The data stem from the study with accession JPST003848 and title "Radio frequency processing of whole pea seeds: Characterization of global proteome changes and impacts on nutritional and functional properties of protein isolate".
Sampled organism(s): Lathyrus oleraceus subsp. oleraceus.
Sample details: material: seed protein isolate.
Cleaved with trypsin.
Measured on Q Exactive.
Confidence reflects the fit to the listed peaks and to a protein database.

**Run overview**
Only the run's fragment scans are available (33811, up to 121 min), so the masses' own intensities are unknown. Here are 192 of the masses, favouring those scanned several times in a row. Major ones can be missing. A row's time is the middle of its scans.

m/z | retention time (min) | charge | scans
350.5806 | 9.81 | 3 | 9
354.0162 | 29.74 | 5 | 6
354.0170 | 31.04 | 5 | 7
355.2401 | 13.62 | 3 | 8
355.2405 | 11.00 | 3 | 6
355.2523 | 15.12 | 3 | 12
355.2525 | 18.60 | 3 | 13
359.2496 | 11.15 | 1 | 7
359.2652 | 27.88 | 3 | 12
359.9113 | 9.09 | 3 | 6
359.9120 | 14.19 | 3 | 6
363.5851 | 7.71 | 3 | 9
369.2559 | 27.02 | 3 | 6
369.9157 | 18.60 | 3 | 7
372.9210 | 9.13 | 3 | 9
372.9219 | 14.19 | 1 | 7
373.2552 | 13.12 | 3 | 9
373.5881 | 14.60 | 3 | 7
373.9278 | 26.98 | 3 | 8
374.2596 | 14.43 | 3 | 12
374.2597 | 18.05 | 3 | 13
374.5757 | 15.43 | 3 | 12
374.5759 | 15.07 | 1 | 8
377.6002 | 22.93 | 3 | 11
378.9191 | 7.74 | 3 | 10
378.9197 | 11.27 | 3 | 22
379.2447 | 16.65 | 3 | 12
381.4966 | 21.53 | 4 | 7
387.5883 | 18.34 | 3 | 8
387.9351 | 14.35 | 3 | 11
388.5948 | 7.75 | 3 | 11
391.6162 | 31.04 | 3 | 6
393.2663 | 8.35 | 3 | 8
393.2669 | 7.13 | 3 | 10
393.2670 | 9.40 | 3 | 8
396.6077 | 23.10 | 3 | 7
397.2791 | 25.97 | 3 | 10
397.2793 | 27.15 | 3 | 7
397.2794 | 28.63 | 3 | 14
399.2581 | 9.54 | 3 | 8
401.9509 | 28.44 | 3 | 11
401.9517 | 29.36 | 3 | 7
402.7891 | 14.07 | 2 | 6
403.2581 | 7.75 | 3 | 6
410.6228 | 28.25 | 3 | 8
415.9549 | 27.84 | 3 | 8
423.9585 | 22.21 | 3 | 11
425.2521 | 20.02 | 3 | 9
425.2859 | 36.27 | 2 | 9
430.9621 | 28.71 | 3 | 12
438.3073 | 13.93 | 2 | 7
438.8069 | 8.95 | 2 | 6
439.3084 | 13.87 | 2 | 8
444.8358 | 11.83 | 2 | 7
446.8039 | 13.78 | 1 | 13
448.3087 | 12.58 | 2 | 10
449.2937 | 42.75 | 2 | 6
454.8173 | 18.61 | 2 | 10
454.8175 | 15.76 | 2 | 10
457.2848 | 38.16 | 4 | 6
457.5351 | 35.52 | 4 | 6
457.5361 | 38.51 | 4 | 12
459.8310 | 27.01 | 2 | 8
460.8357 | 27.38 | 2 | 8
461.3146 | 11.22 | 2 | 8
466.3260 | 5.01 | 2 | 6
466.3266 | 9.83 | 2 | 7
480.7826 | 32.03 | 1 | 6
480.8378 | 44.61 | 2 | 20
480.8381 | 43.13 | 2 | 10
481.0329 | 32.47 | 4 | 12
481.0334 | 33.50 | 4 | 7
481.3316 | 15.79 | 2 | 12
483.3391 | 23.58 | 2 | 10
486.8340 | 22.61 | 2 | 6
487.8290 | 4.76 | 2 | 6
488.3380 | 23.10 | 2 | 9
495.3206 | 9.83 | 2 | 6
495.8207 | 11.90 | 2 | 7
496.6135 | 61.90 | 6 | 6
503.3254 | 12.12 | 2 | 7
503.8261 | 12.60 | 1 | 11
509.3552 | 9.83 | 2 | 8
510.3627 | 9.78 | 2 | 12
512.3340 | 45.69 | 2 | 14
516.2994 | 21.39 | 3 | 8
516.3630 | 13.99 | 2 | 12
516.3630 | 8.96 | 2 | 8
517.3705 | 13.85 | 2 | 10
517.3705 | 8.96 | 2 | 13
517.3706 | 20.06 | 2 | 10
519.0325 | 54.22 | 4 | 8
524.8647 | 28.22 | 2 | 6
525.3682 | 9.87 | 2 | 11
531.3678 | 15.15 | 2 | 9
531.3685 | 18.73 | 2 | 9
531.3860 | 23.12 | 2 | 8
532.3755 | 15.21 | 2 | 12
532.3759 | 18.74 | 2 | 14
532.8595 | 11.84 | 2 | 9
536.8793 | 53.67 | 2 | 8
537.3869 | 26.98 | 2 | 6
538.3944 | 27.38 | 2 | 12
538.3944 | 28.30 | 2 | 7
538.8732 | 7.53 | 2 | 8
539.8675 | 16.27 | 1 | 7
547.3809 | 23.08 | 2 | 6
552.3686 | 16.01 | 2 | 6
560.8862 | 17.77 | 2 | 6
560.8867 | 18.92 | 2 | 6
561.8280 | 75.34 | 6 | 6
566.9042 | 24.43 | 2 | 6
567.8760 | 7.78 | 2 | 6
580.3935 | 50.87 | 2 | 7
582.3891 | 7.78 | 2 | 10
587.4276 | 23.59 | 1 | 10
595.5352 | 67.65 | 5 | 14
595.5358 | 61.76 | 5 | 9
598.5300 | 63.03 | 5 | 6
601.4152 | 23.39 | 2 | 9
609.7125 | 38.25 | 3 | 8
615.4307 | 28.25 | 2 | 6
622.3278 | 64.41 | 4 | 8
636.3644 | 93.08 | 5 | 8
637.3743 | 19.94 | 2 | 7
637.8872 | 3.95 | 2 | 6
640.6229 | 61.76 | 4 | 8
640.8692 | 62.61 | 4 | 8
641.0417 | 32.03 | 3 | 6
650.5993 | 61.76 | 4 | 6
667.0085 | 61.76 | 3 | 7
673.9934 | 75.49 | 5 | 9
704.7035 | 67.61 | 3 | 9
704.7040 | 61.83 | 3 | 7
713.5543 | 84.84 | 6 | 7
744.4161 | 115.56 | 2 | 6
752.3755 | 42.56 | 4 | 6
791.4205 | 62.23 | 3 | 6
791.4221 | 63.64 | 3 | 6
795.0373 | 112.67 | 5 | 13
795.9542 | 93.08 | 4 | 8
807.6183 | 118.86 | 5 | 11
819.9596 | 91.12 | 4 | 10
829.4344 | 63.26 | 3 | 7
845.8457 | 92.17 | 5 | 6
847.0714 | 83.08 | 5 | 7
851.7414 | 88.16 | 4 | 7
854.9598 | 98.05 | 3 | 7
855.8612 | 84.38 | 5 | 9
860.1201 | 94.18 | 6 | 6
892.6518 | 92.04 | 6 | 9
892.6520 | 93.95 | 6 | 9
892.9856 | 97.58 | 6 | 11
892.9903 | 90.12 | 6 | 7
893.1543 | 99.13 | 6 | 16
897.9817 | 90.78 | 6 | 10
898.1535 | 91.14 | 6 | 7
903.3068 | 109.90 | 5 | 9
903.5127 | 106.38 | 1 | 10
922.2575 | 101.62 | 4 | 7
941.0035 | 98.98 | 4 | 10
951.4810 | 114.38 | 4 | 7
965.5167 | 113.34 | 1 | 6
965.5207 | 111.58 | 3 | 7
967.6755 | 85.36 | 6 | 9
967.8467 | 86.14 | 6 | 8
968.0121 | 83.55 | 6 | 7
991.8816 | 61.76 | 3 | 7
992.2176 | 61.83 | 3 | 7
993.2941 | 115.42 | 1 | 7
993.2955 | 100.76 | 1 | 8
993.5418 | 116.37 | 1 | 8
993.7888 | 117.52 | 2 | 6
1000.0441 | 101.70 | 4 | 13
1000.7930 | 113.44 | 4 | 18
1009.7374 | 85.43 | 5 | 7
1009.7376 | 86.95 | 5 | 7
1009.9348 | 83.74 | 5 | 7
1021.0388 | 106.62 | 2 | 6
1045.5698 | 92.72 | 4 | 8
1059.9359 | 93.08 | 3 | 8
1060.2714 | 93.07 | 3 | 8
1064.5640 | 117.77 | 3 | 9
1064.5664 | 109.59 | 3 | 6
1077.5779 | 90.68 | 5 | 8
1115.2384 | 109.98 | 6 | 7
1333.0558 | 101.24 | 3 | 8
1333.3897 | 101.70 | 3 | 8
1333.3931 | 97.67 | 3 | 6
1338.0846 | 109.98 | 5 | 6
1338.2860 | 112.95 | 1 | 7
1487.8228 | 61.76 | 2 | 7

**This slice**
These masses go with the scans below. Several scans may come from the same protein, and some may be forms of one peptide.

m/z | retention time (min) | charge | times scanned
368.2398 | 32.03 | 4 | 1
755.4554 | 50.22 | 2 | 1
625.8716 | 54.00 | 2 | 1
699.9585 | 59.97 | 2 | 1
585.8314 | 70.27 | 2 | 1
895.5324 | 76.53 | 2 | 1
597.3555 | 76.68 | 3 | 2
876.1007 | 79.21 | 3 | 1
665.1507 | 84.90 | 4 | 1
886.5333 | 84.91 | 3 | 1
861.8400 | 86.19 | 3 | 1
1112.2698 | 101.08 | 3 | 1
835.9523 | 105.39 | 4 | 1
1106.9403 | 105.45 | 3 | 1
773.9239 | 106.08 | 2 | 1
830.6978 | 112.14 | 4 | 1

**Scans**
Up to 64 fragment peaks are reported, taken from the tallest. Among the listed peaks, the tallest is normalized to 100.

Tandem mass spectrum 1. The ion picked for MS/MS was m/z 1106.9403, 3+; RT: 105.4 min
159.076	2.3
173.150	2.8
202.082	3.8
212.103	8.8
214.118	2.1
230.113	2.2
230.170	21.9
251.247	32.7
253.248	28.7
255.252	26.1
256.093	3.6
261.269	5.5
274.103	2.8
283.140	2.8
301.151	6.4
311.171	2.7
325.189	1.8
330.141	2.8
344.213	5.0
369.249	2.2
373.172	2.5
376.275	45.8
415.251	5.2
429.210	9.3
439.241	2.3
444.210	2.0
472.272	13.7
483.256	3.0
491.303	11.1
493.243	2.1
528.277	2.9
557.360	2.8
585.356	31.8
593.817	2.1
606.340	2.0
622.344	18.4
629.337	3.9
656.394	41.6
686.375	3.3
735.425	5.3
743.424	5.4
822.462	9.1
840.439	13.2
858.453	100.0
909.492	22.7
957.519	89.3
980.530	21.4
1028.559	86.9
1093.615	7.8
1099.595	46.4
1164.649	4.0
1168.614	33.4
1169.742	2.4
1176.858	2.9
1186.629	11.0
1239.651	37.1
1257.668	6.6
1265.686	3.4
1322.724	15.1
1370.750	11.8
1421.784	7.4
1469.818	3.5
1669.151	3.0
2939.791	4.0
Hits:
* (+229.16)-NAGIASDVAASALVGASNVVGTAIASSLMDK(+229.16): high, 99%
From: Major facilitator superfamily (MFS) profile domain-containing protein (KIW84_012097, A0A9D5BGL9)
Ion assignments: [(376.275, "y1"), (491.303, "y2"), (622.344, "y3"), (735.425, "y4"), (822.462, "y5"), (909.492, "y6"), (980.530, "y7"), (1093.615, "y8"), (1164.649, "y9"), (1322.724, "y11"), (1421.784, "y12"), (344.213, "b1"), (415.251, "b2"), (472.272, "b3"), (585.356, "b4"), (656.394, "b5"), (743.424, "b6"), (858.453, "b7"), (957.519, "b8"), (1028.559, "b9"), (1099.595, "b10"), (1186.629, "b11"), (1257.668, "b12"), (1370.750, "b13"), (1469.818, "b14"), (840.439, "b7-H2O"), (1168.614, "b11-H2O"), (1239.651, "b12-H2O"), (557.360, "a4"), (159.076, "int. AS"), (202.082, "int. SN"), (212.103, "int. AAS-H2O"), (214.118, "int. NV"), (230.113, "int. AAS"), (256.093, "int. ASD-H2O"), (274.103, "int. ASD"), (283.140, "int. SNV-H2O"), (301.151, "int. SNV"), (330.141, "int. GASN"), (373.172, "int. ASDV"), (230.170, "cleaved tag")]

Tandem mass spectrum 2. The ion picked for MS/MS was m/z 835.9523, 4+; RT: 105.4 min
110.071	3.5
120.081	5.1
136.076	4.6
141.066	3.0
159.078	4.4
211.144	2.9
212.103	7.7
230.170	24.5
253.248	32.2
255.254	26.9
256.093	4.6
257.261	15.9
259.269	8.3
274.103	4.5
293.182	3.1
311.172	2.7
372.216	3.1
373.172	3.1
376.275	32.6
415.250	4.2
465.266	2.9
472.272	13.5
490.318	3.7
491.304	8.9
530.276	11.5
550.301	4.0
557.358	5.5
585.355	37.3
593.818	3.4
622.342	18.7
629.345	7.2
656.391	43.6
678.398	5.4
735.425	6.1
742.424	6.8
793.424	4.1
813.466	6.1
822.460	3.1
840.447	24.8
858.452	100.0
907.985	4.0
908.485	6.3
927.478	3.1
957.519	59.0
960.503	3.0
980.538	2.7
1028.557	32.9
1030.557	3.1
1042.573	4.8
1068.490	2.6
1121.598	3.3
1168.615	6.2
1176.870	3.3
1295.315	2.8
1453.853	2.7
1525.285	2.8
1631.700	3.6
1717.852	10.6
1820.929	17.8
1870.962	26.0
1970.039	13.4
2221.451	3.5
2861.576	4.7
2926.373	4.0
Hits: no confident match

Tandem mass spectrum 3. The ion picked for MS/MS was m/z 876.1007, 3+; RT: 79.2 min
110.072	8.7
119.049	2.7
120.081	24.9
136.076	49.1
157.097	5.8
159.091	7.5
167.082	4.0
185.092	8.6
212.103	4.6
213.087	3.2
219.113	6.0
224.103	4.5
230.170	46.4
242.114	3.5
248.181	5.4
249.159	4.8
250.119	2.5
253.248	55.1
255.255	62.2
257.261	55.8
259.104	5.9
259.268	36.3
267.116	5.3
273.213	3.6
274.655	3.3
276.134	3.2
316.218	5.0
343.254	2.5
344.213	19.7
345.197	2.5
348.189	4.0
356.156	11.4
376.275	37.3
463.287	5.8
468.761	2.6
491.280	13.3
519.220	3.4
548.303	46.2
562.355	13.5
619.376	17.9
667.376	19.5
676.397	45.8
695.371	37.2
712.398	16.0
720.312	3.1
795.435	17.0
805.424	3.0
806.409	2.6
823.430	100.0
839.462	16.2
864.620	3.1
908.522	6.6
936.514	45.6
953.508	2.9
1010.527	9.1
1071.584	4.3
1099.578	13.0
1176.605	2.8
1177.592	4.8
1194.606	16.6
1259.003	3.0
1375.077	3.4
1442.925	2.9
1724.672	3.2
Hits:
* (+229.16)-NFGFQLYMSDPSGNYGGWK(+229.16): high, 99%
From: Proteasome subunit alpha type (KIW84_024936, A0A9D4YI37)
Ion assignments: [(376.275, "y1"), (562.355, "y2"), (619.376, "y3"), (676.397, "y4"), (839.462, "y5"), (953.508, "y6"), (1010.527, "y7"), (1194.606, "y9"), (344.213, "b1"), (491.280, "b2"), (548.303, "b3"), (695.371, "b4"), (823.430, "b5"), (936.514, "b6"), (1099.578, "b7"), (1176.605, "y9-H2O"), (1177.592, "y9-NH3"), (805.424, "b5-H2O"), (806.409, "b5-NH3"), (316.218, "a1"), (463.287, "a2"), (667.376, "a4"), (795.435, "a5"), (908.522, "a6"), (1071.584, "a7"), (157.097, "int. PS-CO"), (167.082, "int. PS-H2O"), (185.092, "int. PS"), (213.087, "int. DP"), (224.103, "int. PSG-H2O"), (242.114, "int. PSG"), (259.104, "int. SGN"), (276.134, "int. FQ"), (356.156, "int. PSGN"), (519.220, "int. PSGNY"), (120.081, "immonium F"), (136.076, "immonium Y"), (159.091, "immonium W"), (230.170, "cleaved tag")]

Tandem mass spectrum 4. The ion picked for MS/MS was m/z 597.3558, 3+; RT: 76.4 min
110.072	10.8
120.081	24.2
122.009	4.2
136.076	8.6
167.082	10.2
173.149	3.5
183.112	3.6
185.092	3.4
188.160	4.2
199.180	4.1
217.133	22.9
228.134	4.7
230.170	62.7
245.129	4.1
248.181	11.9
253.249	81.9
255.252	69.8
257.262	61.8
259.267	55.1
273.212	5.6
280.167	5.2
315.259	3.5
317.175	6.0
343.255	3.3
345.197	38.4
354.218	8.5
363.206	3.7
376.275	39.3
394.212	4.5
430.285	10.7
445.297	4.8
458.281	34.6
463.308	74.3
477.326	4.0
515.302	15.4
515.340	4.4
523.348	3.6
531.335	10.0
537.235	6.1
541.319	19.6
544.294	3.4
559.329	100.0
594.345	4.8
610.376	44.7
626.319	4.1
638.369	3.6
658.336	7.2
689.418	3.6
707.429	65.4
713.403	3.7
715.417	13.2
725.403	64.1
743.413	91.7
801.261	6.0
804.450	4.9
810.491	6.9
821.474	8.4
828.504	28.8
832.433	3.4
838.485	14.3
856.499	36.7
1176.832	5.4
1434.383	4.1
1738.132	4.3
Hits:
* (+229.16)-DLTPSILNPFSK(+229.16): high, 99%
From: glycerophosphodiester phosphodiesterase (KIW84_020282, A0A9D5B2C6)
Ion assignments: [(376.275, "y1"), (463.308, "y2"), (610.376, "y3"), (707.429, "y4"), (354.218, "y4++"), (821.474, "y5"), (345.197, "b1"), (458.281, "b2"), (559.329, "b3"), (743.413, "b5"), (856.499, "b6"), (445.297, "y2-H2O"), (689.418, "y4-H2O"), (804.450, "y5-NH3"), (541.319, "b3-H2O"), (638.369, "b4-H2O"), (725.403, "b5-H2O"), (838.485, "b6-H2O"), (430.285, "a2"), (531.335, "a3"), (715.417, "a5"), (828.504, "a6"), (167.082, "int. PS-H2O"), (185.092, "int. PS"), (217.133, "int. PF-CO"), (228.134, "int. LN"), (245.129, "int. PF"), (120.081, "immonium F"), (230.170, "cleaved tag")]

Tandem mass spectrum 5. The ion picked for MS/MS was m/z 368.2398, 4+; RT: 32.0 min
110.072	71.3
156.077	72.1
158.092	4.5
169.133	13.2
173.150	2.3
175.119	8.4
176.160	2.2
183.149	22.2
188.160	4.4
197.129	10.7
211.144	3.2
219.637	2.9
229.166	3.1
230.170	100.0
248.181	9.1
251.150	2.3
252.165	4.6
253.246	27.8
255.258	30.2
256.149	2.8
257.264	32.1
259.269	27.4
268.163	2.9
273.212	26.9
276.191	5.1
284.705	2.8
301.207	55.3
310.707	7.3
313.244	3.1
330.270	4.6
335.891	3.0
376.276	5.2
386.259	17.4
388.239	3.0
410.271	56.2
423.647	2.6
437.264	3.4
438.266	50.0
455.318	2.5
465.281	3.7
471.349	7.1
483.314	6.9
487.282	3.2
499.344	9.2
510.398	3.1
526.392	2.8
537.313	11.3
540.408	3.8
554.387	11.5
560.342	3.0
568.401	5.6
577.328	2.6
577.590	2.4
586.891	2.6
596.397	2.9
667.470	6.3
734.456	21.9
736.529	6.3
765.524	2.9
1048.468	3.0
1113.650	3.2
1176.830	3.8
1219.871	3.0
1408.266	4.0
Hits:
* (+229.16)-AHPLK(+229.16)PVIH: fairly high, 95%
From: U6 snRNA-associated Sm-like protein LSm8 (LSM8, A0A9D4VPJ8)
Ion assignments: [(156.077, "y1"), (465.281, "y4"), (301.207, "b1"), (438.266, "b2"), (219.637, "b2++"), (268.163, "b3++"), (335.891, "b5+++"), (251.150, "y2-H2O"), (273.212, "a1"), (410.271, "a2"), (169.133, "int. PV-CO"), (183.149, "int. PL-CO"), (197.129, "int. PV"), (211.144, "int. PL"), (455.318, "int. K(+229.16)P"), (471.349, "int. LK(+229.16)"), (554.387, "int. K(+229.16)PV"), (568.401, "int. PLK(+229.16)"), (667.470, "int. LK(+229.16)PV"), (110.072, "immonium H"), (230.170, "cleaved tag")]

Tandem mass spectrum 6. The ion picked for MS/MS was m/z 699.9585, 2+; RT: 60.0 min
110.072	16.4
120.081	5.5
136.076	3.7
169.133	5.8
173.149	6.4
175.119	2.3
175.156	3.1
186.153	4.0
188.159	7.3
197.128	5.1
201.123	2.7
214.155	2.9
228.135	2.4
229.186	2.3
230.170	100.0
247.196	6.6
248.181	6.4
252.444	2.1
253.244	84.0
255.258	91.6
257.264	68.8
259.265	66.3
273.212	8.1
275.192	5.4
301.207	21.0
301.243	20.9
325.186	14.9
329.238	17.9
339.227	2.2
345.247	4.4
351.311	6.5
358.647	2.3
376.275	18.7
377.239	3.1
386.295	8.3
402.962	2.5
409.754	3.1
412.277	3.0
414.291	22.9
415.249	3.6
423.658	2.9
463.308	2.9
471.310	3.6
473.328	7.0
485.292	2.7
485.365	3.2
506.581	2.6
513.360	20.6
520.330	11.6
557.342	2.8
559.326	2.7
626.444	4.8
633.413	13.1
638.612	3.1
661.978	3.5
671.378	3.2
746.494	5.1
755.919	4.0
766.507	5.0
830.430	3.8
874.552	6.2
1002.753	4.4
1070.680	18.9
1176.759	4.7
Hits:
* (+229.16)-VPVQILGSK(+229.16): fairly high, 90%
From: Polygalacturonase (KIW84_013740, A0A9D5BLA2)
Ion assignments: [(376.275, "y1"), (463.308, "y2"), (520.330, "y3"), (633.413, "y4"), (746.494, "y5"), (874.552, "y6"), (1070.680, "y8"), (329.238, "b1"), (766.507, "b5"), (301.243, "a1"), (230.170, "cleaved tag")]

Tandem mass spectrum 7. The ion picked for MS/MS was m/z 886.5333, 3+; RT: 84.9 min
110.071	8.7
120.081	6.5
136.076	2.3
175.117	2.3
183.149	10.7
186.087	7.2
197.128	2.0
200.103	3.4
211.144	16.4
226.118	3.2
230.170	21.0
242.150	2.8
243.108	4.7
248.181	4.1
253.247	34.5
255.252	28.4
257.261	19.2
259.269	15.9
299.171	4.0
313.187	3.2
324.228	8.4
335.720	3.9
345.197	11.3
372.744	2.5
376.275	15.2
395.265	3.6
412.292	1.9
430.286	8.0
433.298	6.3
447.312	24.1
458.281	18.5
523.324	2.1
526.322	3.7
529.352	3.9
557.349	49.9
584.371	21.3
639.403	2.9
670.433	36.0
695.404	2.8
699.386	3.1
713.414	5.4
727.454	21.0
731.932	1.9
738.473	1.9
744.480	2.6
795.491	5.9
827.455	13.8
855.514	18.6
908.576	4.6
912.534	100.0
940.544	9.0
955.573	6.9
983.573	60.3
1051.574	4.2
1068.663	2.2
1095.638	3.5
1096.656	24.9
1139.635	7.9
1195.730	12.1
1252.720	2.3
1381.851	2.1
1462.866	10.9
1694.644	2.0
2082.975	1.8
Hits:
* (+229.16)-DLVLGQGALVPLLAQLNEHAK(+229.16): high, 99%
From: Importin subunit alpha (KIW84_064111, A0A9D5A8N7)
Ion assignments: [(376.275, "y1"), (447.312, "y2"), (584.371, "y3"), (713.414, "y4"), (827.455, "y5"), (940.544, "y6"), (1139.635, "y8"), (1252.720, "y9"), (1462.866, "y11"), (731.932, "y11++"), (345.197, "b1"), (458.281, "b2"), (557.349, "b3"), (670.433, "b4"), (727.454, "b5"), (855.514, "b6"), (912.534, "b7"), (983.573, "b8"), (1096.656, "b9"), (1195.730, "b10"), (695.404, "y4-H2O"), (1051.574, "y7-NH3"), (430.286, "a2"), (529.352, "a3"), (955.573, "a8"), (1068.663, "a9"), (183.149, "int. PL-CO"), (186.087, "int. GQ"), (197.128, "int. VP"), (200.103, "int. AQ"), (211.144, "int. PL"), (242.150, "int. QL"), (243.108, "int. GQG"), (299.171, "int. LGQ"), (313.187, "int. LAQ"), (324.228, "int. PLL"), (395.265, "int. PLLA"), (523.324, "int. PLLAQ"), (110.071, "immonium H"), (230.170, "cleaved tag")]

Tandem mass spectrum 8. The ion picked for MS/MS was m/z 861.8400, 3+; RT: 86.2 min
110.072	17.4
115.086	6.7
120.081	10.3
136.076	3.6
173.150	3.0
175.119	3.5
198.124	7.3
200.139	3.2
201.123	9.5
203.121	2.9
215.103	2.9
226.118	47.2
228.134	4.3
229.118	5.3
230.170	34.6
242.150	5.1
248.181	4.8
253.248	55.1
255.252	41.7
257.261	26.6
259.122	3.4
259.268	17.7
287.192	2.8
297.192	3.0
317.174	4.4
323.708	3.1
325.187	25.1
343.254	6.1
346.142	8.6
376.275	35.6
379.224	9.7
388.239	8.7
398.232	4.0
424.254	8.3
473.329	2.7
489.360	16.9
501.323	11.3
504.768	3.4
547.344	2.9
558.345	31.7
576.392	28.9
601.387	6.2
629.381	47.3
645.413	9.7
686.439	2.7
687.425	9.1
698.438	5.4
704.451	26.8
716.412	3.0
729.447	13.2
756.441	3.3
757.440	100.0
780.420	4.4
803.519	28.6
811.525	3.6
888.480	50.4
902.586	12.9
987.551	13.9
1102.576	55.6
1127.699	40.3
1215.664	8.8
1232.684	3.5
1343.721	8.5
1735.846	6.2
Hits:
* (+229.16)-GTLGAQMVDLQLPQVVQSLK(+229.16): high, 99%
From: V-type proton ATPase subunit H (KIW84_042760, A0A9D5AQX7)
Ion assignments: [(376.275, "y1"), (489.360, "y2"), (576.392, "y3"), (704.451, "y4"), (803.519, "y5"), (902.586, "y6"), (1127.699, "y8"), (287.192, "b1"), (388.239, "b2"), (501.323, "b3"), (558.345, "b4"), (629.381, "b5"), (757.440, "b6"), (888.480, "b7"), (987.551, "b8"), (1102.576, "b9"), (1215.664, "b10"), (1343.721, "b11"), (686.439, "y4-H2O"), (687.425, "y4-NH3"), (473.329, "a3"), (601.387, "a5"), (729.447, "a6"), (198.124, "int. PQ-CO"), (200.139, "int. QV-CO"), (201.123, "int. SL"), (215.103, "int. VD"), (226.118, "int. PQ"), (228.134, "int. QV"), (229.118, "int. DL"), (242.150, "int. LQ"), (325.187, "int. PQV"), (346.142, "int. MVD"), (424.254, "int. PQVV"), (230.170, "cleaved tag")]

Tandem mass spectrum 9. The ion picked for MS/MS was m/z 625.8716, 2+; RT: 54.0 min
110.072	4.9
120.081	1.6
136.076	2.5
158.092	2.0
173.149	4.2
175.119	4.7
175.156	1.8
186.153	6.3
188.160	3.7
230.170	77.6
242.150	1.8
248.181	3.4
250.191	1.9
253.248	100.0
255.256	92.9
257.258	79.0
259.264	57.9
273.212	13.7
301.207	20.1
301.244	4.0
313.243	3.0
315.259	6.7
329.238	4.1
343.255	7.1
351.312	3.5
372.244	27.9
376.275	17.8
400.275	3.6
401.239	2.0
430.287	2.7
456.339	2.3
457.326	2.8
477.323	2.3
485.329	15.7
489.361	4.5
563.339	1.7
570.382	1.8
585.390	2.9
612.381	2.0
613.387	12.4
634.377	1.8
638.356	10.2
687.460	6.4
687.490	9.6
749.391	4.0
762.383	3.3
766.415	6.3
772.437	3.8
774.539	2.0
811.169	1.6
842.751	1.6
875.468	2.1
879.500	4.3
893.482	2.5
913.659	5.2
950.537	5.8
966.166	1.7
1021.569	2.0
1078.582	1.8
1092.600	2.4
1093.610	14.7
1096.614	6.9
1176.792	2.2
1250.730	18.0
Hits:
* [+229.1629]-AAIQC[+45.9877]LK[+229.1629]: fairly high, 90%
From: RWD domain-containing protein (KIW84_058272, A0A9D4X5G6)
Ion assignments: [(376.275, "y1"), (489.361, "y2"), (638.356, "y3"), (766.415, "y4"), (879.500, "y5"), (950.537, "y6"), (301.207, "b1"), (372.244, "b2"), (485.329, "b3"), (613.387, "b4"), (762.383, "b5"), (875.468, "b6"), (749.391, "y4-NH3"), (273.212, "a1"), (585.390, "a4"), (1250.730, "parent"), (230.170, "cleaved tag")]

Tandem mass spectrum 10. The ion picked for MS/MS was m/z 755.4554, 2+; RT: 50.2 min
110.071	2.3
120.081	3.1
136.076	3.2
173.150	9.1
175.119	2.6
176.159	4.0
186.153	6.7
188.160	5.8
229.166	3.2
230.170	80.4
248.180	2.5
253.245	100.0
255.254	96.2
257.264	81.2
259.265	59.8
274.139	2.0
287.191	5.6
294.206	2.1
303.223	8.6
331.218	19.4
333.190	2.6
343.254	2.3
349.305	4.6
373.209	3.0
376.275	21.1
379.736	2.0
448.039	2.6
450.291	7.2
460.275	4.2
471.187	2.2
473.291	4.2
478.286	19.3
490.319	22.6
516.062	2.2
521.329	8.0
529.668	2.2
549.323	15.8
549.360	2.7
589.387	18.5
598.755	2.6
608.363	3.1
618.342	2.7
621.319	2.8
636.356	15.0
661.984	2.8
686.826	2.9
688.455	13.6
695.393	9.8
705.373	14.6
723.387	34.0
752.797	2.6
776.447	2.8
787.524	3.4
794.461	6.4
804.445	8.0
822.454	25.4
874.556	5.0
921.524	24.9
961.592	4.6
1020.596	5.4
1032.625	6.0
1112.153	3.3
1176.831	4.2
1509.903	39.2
Hits:
* (+229.16)-TFASSVVVNK(+229.16): high, 99%
From: glycerophosphodiester phosphodiesterase (KIW84_020282, A0A9D5B2C6)
Ion assignments: [(376.275, "y1"), (490.319, "y2"), (589.387, "y3"), (688.455, "y4"), (787.524, "y5"), (874.556, "y6"), (961.592, "y7"), (1032.625, "y8"), (331.218, "b1"), (478.286, "b2"), (549.323, "b3"), (636.356, "b4"), (723.387, "b5"), (822.454, "b6"), (921.524, "b7"), (1020.596, "b8"), (473.291, "y2-NH3"), (460.275, "b2-H2O"), (618.342, "b4-H2O"), (705.373, "b5-H2O"), (804.445, "b6-H2O"), (303.223, "a1"), (450.291, "a2"), (521.329, "a3"), (608.363, "a4"), (695.393, "a5"), (794.461, "a6"), (1509.903, "parent"), (274.139, "int. SSV"), (373.209, "int. SSVV"), (120.081, "immonium F"), (230.170, "cleaved tag")]

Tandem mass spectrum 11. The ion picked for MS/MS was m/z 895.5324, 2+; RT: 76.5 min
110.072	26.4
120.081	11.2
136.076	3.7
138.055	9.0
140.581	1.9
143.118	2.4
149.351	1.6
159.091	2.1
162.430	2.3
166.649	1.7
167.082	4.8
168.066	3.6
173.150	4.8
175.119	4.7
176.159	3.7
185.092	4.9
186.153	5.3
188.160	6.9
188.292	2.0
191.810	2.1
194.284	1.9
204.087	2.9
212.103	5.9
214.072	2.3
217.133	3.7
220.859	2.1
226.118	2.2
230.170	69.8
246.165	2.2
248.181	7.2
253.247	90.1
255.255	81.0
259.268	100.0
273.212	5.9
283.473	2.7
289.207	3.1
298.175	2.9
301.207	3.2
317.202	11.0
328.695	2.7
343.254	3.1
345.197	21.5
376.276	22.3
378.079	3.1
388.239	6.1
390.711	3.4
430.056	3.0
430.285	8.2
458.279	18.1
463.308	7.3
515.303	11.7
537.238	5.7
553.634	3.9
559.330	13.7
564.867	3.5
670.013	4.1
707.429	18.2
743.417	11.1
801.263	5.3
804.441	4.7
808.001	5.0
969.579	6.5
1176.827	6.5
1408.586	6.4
Same neutral mass as scan 4, at another charge and at about the same time. Shared peaks include that scan's b1, b2, b3, b5, y1, y2 and y4.
Hits:
* (+229.16)-DLTPSILNPFSK(+229.16): high, 99%
From: glycerophosphodiester phosphodiesterase (KIW84_020282, A0A9D5B2C6)
Ion assignments: [(376.276, "y1"), (463.308, "y2"), (707.429, "y4"), (345.197, "b1"), (458.279, "b2"), (559.330, "b3"), (743.417, "b5"), (969.579, "b7"), (804.441, "y5-NH3"), (317.202, "a1"), (430.285, "a2"), (298.175, "int. PSI"), (120.081, "immonium F"), (230.170, "cleaved tag")]

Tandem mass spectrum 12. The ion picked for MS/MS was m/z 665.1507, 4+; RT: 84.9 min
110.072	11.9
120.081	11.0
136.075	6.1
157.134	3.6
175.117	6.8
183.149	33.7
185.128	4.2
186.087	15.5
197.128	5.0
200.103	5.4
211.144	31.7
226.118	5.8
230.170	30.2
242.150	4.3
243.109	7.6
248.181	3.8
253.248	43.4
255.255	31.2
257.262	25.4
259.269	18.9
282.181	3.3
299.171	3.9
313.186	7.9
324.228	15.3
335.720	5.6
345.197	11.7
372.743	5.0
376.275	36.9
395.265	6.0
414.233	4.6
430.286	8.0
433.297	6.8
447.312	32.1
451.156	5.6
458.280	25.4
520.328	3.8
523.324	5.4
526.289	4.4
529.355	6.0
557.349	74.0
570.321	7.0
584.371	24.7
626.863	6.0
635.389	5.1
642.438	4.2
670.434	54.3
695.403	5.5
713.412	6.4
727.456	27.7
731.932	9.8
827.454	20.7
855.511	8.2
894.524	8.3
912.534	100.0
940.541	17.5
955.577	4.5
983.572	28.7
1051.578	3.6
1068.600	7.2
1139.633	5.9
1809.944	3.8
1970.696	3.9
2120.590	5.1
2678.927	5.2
Same neutral mass as scan 7, in a different charge state and at about the same time. Shared peaks include scan 7's y1, y2, y3, y4, y5, y6, y8 and y11++.
Hits:
* (+229.16)-DLVLGQGALVPLLAQLNEHAK(+229.16): high, 99%
From: Importin subunit alpha (KIW84_064111, A0A9D5A8N7)
Ion assignments: [(376.275, "y1"), (447.312, "y2"), (584.371, "y3"), (713.412, "y4"), (827.454, "y5"), (414.233, "y5++"), (940.541, "y6"), (1068.600, "y7"), (1139.633, "y8"), (570.321, "y8++"), (626.863, "y9++"), (731.932, "y11++"), (345.197, "b1"), (458.280, "b2"), (557.349, "b3"), (670.434, "b4"), (727.456, "b5"), (855.511, "b6"), (912.534, "b7"), (983.572, "b8"), (695.403, "y4-H2O"), (1051.578, "y7-NH3"), (526.289, "y7-NH3++"), (894.524, "b7-H2O"), (430.286, "a2"), (529.355, "a3"), (642.438, "a4"), (955.577, "a8"), (157.134, "int. AL-CO"), (183.149, "int. PL-CO"), (185.128, "int. AL"), (186.087, "int. GQ"), (197.128, "int. VP"), (200.103, "int. AQ"), (211.144, "int. PL"), (242.150, "int. QL"), (243.109, "int. GQG"), (299.171, "int. LGQ"), (313.186, "int. LAQ"), (324.228, "int. PLL"), (395.265, "int. PLLA"), (523.324, "int. PLLAQ"), (110.072, "immonium H"), (230.170, "cleaved tag")]

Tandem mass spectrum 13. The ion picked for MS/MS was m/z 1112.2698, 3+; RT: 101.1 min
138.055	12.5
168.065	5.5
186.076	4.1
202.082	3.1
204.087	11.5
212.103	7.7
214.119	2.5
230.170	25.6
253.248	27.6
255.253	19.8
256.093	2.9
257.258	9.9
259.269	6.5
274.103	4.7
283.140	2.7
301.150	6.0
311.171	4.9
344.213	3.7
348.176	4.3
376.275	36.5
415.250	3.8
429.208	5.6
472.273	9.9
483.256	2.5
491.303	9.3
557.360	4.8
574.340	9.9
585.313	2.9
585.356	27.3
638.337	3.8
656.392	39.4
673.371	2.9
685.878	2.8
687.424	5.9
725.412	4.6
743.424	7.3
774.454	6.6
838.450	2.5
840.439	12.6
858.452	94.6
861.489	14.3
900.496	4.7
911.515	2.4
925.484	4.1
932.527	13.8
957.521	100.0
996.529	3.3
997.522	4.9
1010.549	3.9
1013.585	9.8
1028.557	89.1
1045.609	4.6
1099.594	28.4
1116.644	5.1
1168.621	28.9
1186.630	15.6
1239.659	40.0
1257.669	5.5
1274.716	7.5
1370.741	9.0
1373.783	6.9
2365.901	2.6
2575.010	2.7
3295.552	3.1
Compared with scan 1, this peptide measures about 15.99 Da heavier. Shared peaks include scan 1's b8, b9, b10, b11, b12, b13, y1 and y2. Moved by the same mass: scan 1's y3 to 638.337, y5 to 838.450, y6 to 925.484, y7 to 996.529.
Hits:
* (+229.16)-NAGIASDVAASALVGASNVVGTAIASSLM(+15.99)DK(+229.16): high, 99%
From: Major facilitator superfamily (MFS) profile domain-containing protein (KIW84_012097, A0A9D5BGL9)
Ion assignments: [(376.275, "y1"), (491.303, "y2"), (638.337, "y3"), (838.450, "y5"), (925.484, "y6"), (996.529, "y7"), (344.213, "b1"), (415.250, "b2"), (472.273, "b3"), (585.356, "b4"), (656.392, "b5"), (743.424, "b6"), (858.452, "b7"), (957.521, "b8"), (1028.557, "b9"), (1099.594, "b10"), (1186.630, "b11"), (1257.669, "b12"), (1370.741, "b13"), (574.340, "y3-CH4SO"), (687.424, "y4-CH4SO"), (774.454, "y5-CH4SO"), (861.489, "y6-CH4SO"), (932.527, "y7-CH4SO"), (1045.609, "y8-CH4SO"), (1116.644, "y9-CH4SO"), (1274.716, "y11-CH4SO"), (1373.783, "y12-CH4SO"), (725.412, "b6-H2O"), (840.439, "b7-H2O"), (1010.549, "b9-H2O"), (1168.621, "b11-H2O"), (1239.659, "b12-H2O"), (557.360, "a4"), (202.082, "int. SN"), (214.119, "int. NV"), (256.093, "int. ASD-H2O"), (274.103, "int. ASD"), (283.140, "int. SNV-H2O"), (301.150, "int. SNV"), (230.170, "cleaved tag")]

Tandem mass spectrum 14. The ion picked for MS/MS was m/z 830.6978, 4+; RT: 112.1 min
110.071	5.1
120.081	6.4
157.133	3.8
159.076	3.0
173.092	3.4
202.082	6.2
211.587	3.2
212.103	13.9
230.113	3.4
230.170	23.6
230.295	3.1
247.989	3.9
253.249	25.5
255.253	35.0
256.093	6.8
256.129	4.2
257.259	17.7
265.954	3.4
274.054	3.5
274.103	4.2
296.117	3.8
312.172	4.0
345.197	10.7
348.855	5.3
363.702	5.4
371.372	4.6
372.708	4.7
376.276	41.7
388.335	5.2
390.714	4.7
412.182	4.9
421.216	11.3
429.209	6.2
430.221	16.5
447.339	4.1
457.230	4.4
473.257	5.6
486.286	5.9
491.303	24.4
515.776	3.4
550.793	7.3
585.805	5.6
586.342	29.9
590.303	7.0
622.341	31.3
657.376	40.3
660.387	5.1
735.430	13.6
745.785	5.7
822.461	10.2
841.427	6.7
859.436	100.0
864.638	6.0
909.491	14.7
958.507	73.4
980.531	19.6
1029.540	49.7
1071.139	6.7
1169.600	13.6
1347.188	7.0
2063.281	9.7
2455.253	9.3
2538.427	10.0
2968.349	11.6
Relative to scan 1, this peptide measures about 0.96 Da heavier. Recurring here: scan 1's y1, y2, y3, y4, y5, y6 and y7. Shifted by that mass: scan 1's b9 to 1029.540.
Hits:
* (+229.16)-N(+0.98)AGIASDVAASALVGASNVVGTAIASSLMDK(+229.16): fairly high, 90%
From: Major facilitator superfamily (MFS) profile domain-containing protein (KIW84_012097, A0A9D5BGL9)
Ion assignments: [(376.276, "y1"), (491.303, "y2"), (622.341, "y3"), (735.430, "y4"), (822.461, "y5"), (909.491, "y6"), (980.531, "y7"), (345.197, "b1"), (473.257, "b3"), (586.342, "b4"), (657.376, "b5"), (859.436, "b7"), (958.507, "b8"), (1029.540, "b9"), (841.427, "b7-H2O"), (1169.600, "b11-H2O"), (159.076, "int. AS"), (173.092, "int. TA"), (202.082, "int. SN"), (212.103, "int. AAS-H2O"), (230.113, "int. AAS"), (256.093, "int. ASD-H2O"), (274.103, "int. ASD"), (230.170, "cleaved tag")]

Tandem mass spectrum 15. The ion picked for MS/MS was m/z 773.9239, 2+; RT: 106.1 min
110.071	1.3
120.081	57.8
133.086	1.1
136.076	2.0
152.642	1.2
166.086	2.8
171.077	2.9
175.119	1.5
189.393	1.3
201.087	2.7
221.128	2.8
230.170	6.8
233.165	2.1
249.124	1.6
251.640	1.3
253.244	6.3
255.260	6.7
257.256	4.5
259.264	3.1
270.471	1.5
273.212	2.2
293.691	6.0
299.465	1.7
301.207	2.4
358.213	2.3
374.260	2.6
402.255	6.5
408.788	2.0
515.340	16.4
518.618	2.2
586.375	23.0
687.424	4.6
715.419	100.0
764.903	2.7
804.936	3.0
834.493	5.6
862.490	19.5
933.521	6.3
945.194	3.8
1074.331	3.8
Hits:
* (+229.16)-ATLAEFASTFIF: high, 99%
From: Probable aquaporin TIP-type (KIW84_013311, A0A9D5GXV7)
Ion assignments: [(166.086, "y1"), (301.207, "b1"), (402.255, "b2"), (515.340, "b3"), (586.375, "b4"), (715.419, "b5"), (862.490, "b6"), (933.521, "b7"), (273.212, "a1"), (374.260, "a2"), (687.424, "a5"), (834.493, "a6"), (201.087, "int. AE"), (221.128, "int. TF-CO"), (249.124, "int. TF"), (120.081, "immonium F"), (230.170, "cleaved tag")]

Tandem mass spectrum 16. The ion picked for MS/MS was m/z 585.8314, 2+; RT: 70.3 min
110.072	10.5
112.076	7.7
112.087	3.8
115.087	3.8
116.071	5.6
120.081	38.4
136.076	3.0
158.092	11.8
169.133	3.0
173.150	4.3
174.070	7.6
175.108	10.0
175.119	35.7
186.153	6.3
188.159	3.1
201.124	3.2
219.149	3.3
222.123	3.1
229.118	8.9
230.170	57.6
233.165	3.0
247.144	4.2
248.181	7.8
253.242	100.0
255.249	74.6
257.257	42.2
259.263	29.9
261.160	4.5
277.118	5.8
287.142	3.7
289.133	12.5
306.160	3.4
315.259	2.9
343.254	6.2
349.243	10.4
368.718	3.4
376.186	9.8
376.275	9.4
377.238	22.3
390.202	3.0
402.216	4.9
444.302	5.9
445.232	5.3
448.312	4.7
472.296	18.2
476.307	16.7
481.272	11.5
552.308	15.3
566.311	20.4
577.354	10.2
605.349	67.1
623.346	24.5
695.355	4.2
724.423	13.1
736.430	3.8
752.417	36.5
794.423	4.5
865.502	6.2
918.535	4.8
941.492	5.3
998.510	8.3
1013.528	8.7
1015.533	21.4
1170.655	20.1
Hits:
* (+229.16)-FVEFLMR: high, 99%
From: Importin subunit alpha (KIW84_064111, A0A9D5A8N7)
Ion assignments: [(175.119, "y1"), (306.160, "y2"), (566.311, "y4"), (695.355, "y5"), (794.423, "y6"), (377.238, "b1"), (476.307, "b2"), (605.349, "b3"), (752.417, "b4"), (865.502, "b5"), (158.092, "y1-NH3"), (289.133, "y2-NH3"), (402.216, "y3-NH3"), (349.243, "a1"), (448.312, "a2"), (577.354, "a3"), (724.423, "a4"), (1170.655, "parent"), (376.186, "int. VEF"), (390.202, "int. EFL"), (112.087, "immonium R-NH3"), (120.081, "immonium F"), (230.170, "cleaved tag")]

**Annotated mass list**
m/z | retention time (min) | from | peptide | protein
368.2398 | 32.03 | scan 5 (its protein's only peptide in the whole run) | (+229.16)-AHPLK(+229.16)PVIH | LSM8 (rests on one peptide)
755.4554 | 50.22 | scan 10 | (+229.16)-TFASSVVVNK(+229.16) | glycerophosphodiester phosphodiesterase (A0A9D5B2C6)
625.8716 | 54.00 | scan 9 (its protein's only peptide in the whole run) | [+229.1629]-AAIQC[+45.9877]LK[+229.1629] | RWD domain-containing protein (A0A9D4X5G6) (rests on one peptide)
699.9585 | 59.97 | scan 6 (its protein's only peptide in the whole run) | (+229.16)-VPVQILGSK(+229.16) | Polygalacturonase (A0A9D5BLA2) (rests on one peptide)
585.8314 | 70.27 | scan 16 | (+229.16)-FVEFLMR | Importin subunit alpha (A0A9D5A8N7)
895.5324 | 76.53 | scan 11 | (+229.16)-DLTPSILNPFSK(+229.16) | glycerophosphodiester phosphodiesterase (A0A9D5B2C6)
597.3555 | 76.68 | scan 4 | (+229.16)-DLTPSILNPFSK(+229.16) | glycerophosphodiester phosphodiesterase (A0A9D5B2C6)
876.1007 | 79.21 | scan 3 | (+229.16)-NFGFQLYMSDPSGNYGGWK(+229.16) | Proteasome subunit alpha type (A0A9D4YI37)
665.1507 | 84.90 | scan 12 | (+229.16)-DLVLGQGALVPLLAQLNEHAK(+229.16) | Importin subunit alpha (A0A9D5A8N7)
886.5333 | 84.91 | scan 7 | (+229.16)-DLVLGQGALVPLLAQLNEHAK(+229.16) | Importin subunit alpha (A0A9D5A8N7)
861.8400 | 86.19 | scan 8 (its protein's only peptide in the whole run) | (+229.16)-GTLGAQMVDLQLPQVVQSLK(+229.16) | V-type proton ATPase subunit H (A0A9D5AQX7) (rests on one peptide)
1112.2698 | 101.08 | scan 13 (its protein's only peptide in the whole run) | (+229.16)-NAGIASDVAASALVGASNVVGTAIASSLM(+15.99)DK(+229.16) | Major facilitator superfamily (MFS) profile domain-containing protein (A0A9D5BGL9) (rests on one peptide)
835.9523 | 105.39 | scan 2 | unknown | -
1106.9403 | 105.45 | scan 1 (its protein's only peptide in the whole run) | (+229.16)-NAGIASDVAASALVGASNVVGTAIASSLMDK(+229.16) | Major facilitator superfamily (MFS) profile domain-containing protein (A0A9D5BGL9) (rests on one peptide)
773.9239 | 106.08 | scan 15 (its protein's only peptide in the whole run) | (+229.16)-ATLAEFASTFIF | Probable aquaporin TIP-type (A0A9D5GXV7) (rests on one peptide)
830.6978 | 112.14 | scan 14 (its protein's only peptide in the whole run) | (+229.16)-N(+0.98)AGIASDVAASALVGASNVVGTAIASSLMDK(+229.16) | Major facilitator superfamily (MFS) profile domain-containing protein (A0A9D5BGL9) (rests on one peptide)

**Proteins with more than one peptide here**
- Scans 4, 10 and 11: 2 peptides of glycerophosphodiester phosphodiesterase (KIW84_020282, A0A9D5B2C6). These scans cover residues 449-460 and 575-584 of its 758 residues.
- Scans 7, 12 and 16: 2 peptides of Importin subunit alpha (KIW84_064111, A0A9D5A8N7). These scans cover residues 121-127 and 195-215 of its 532 residues.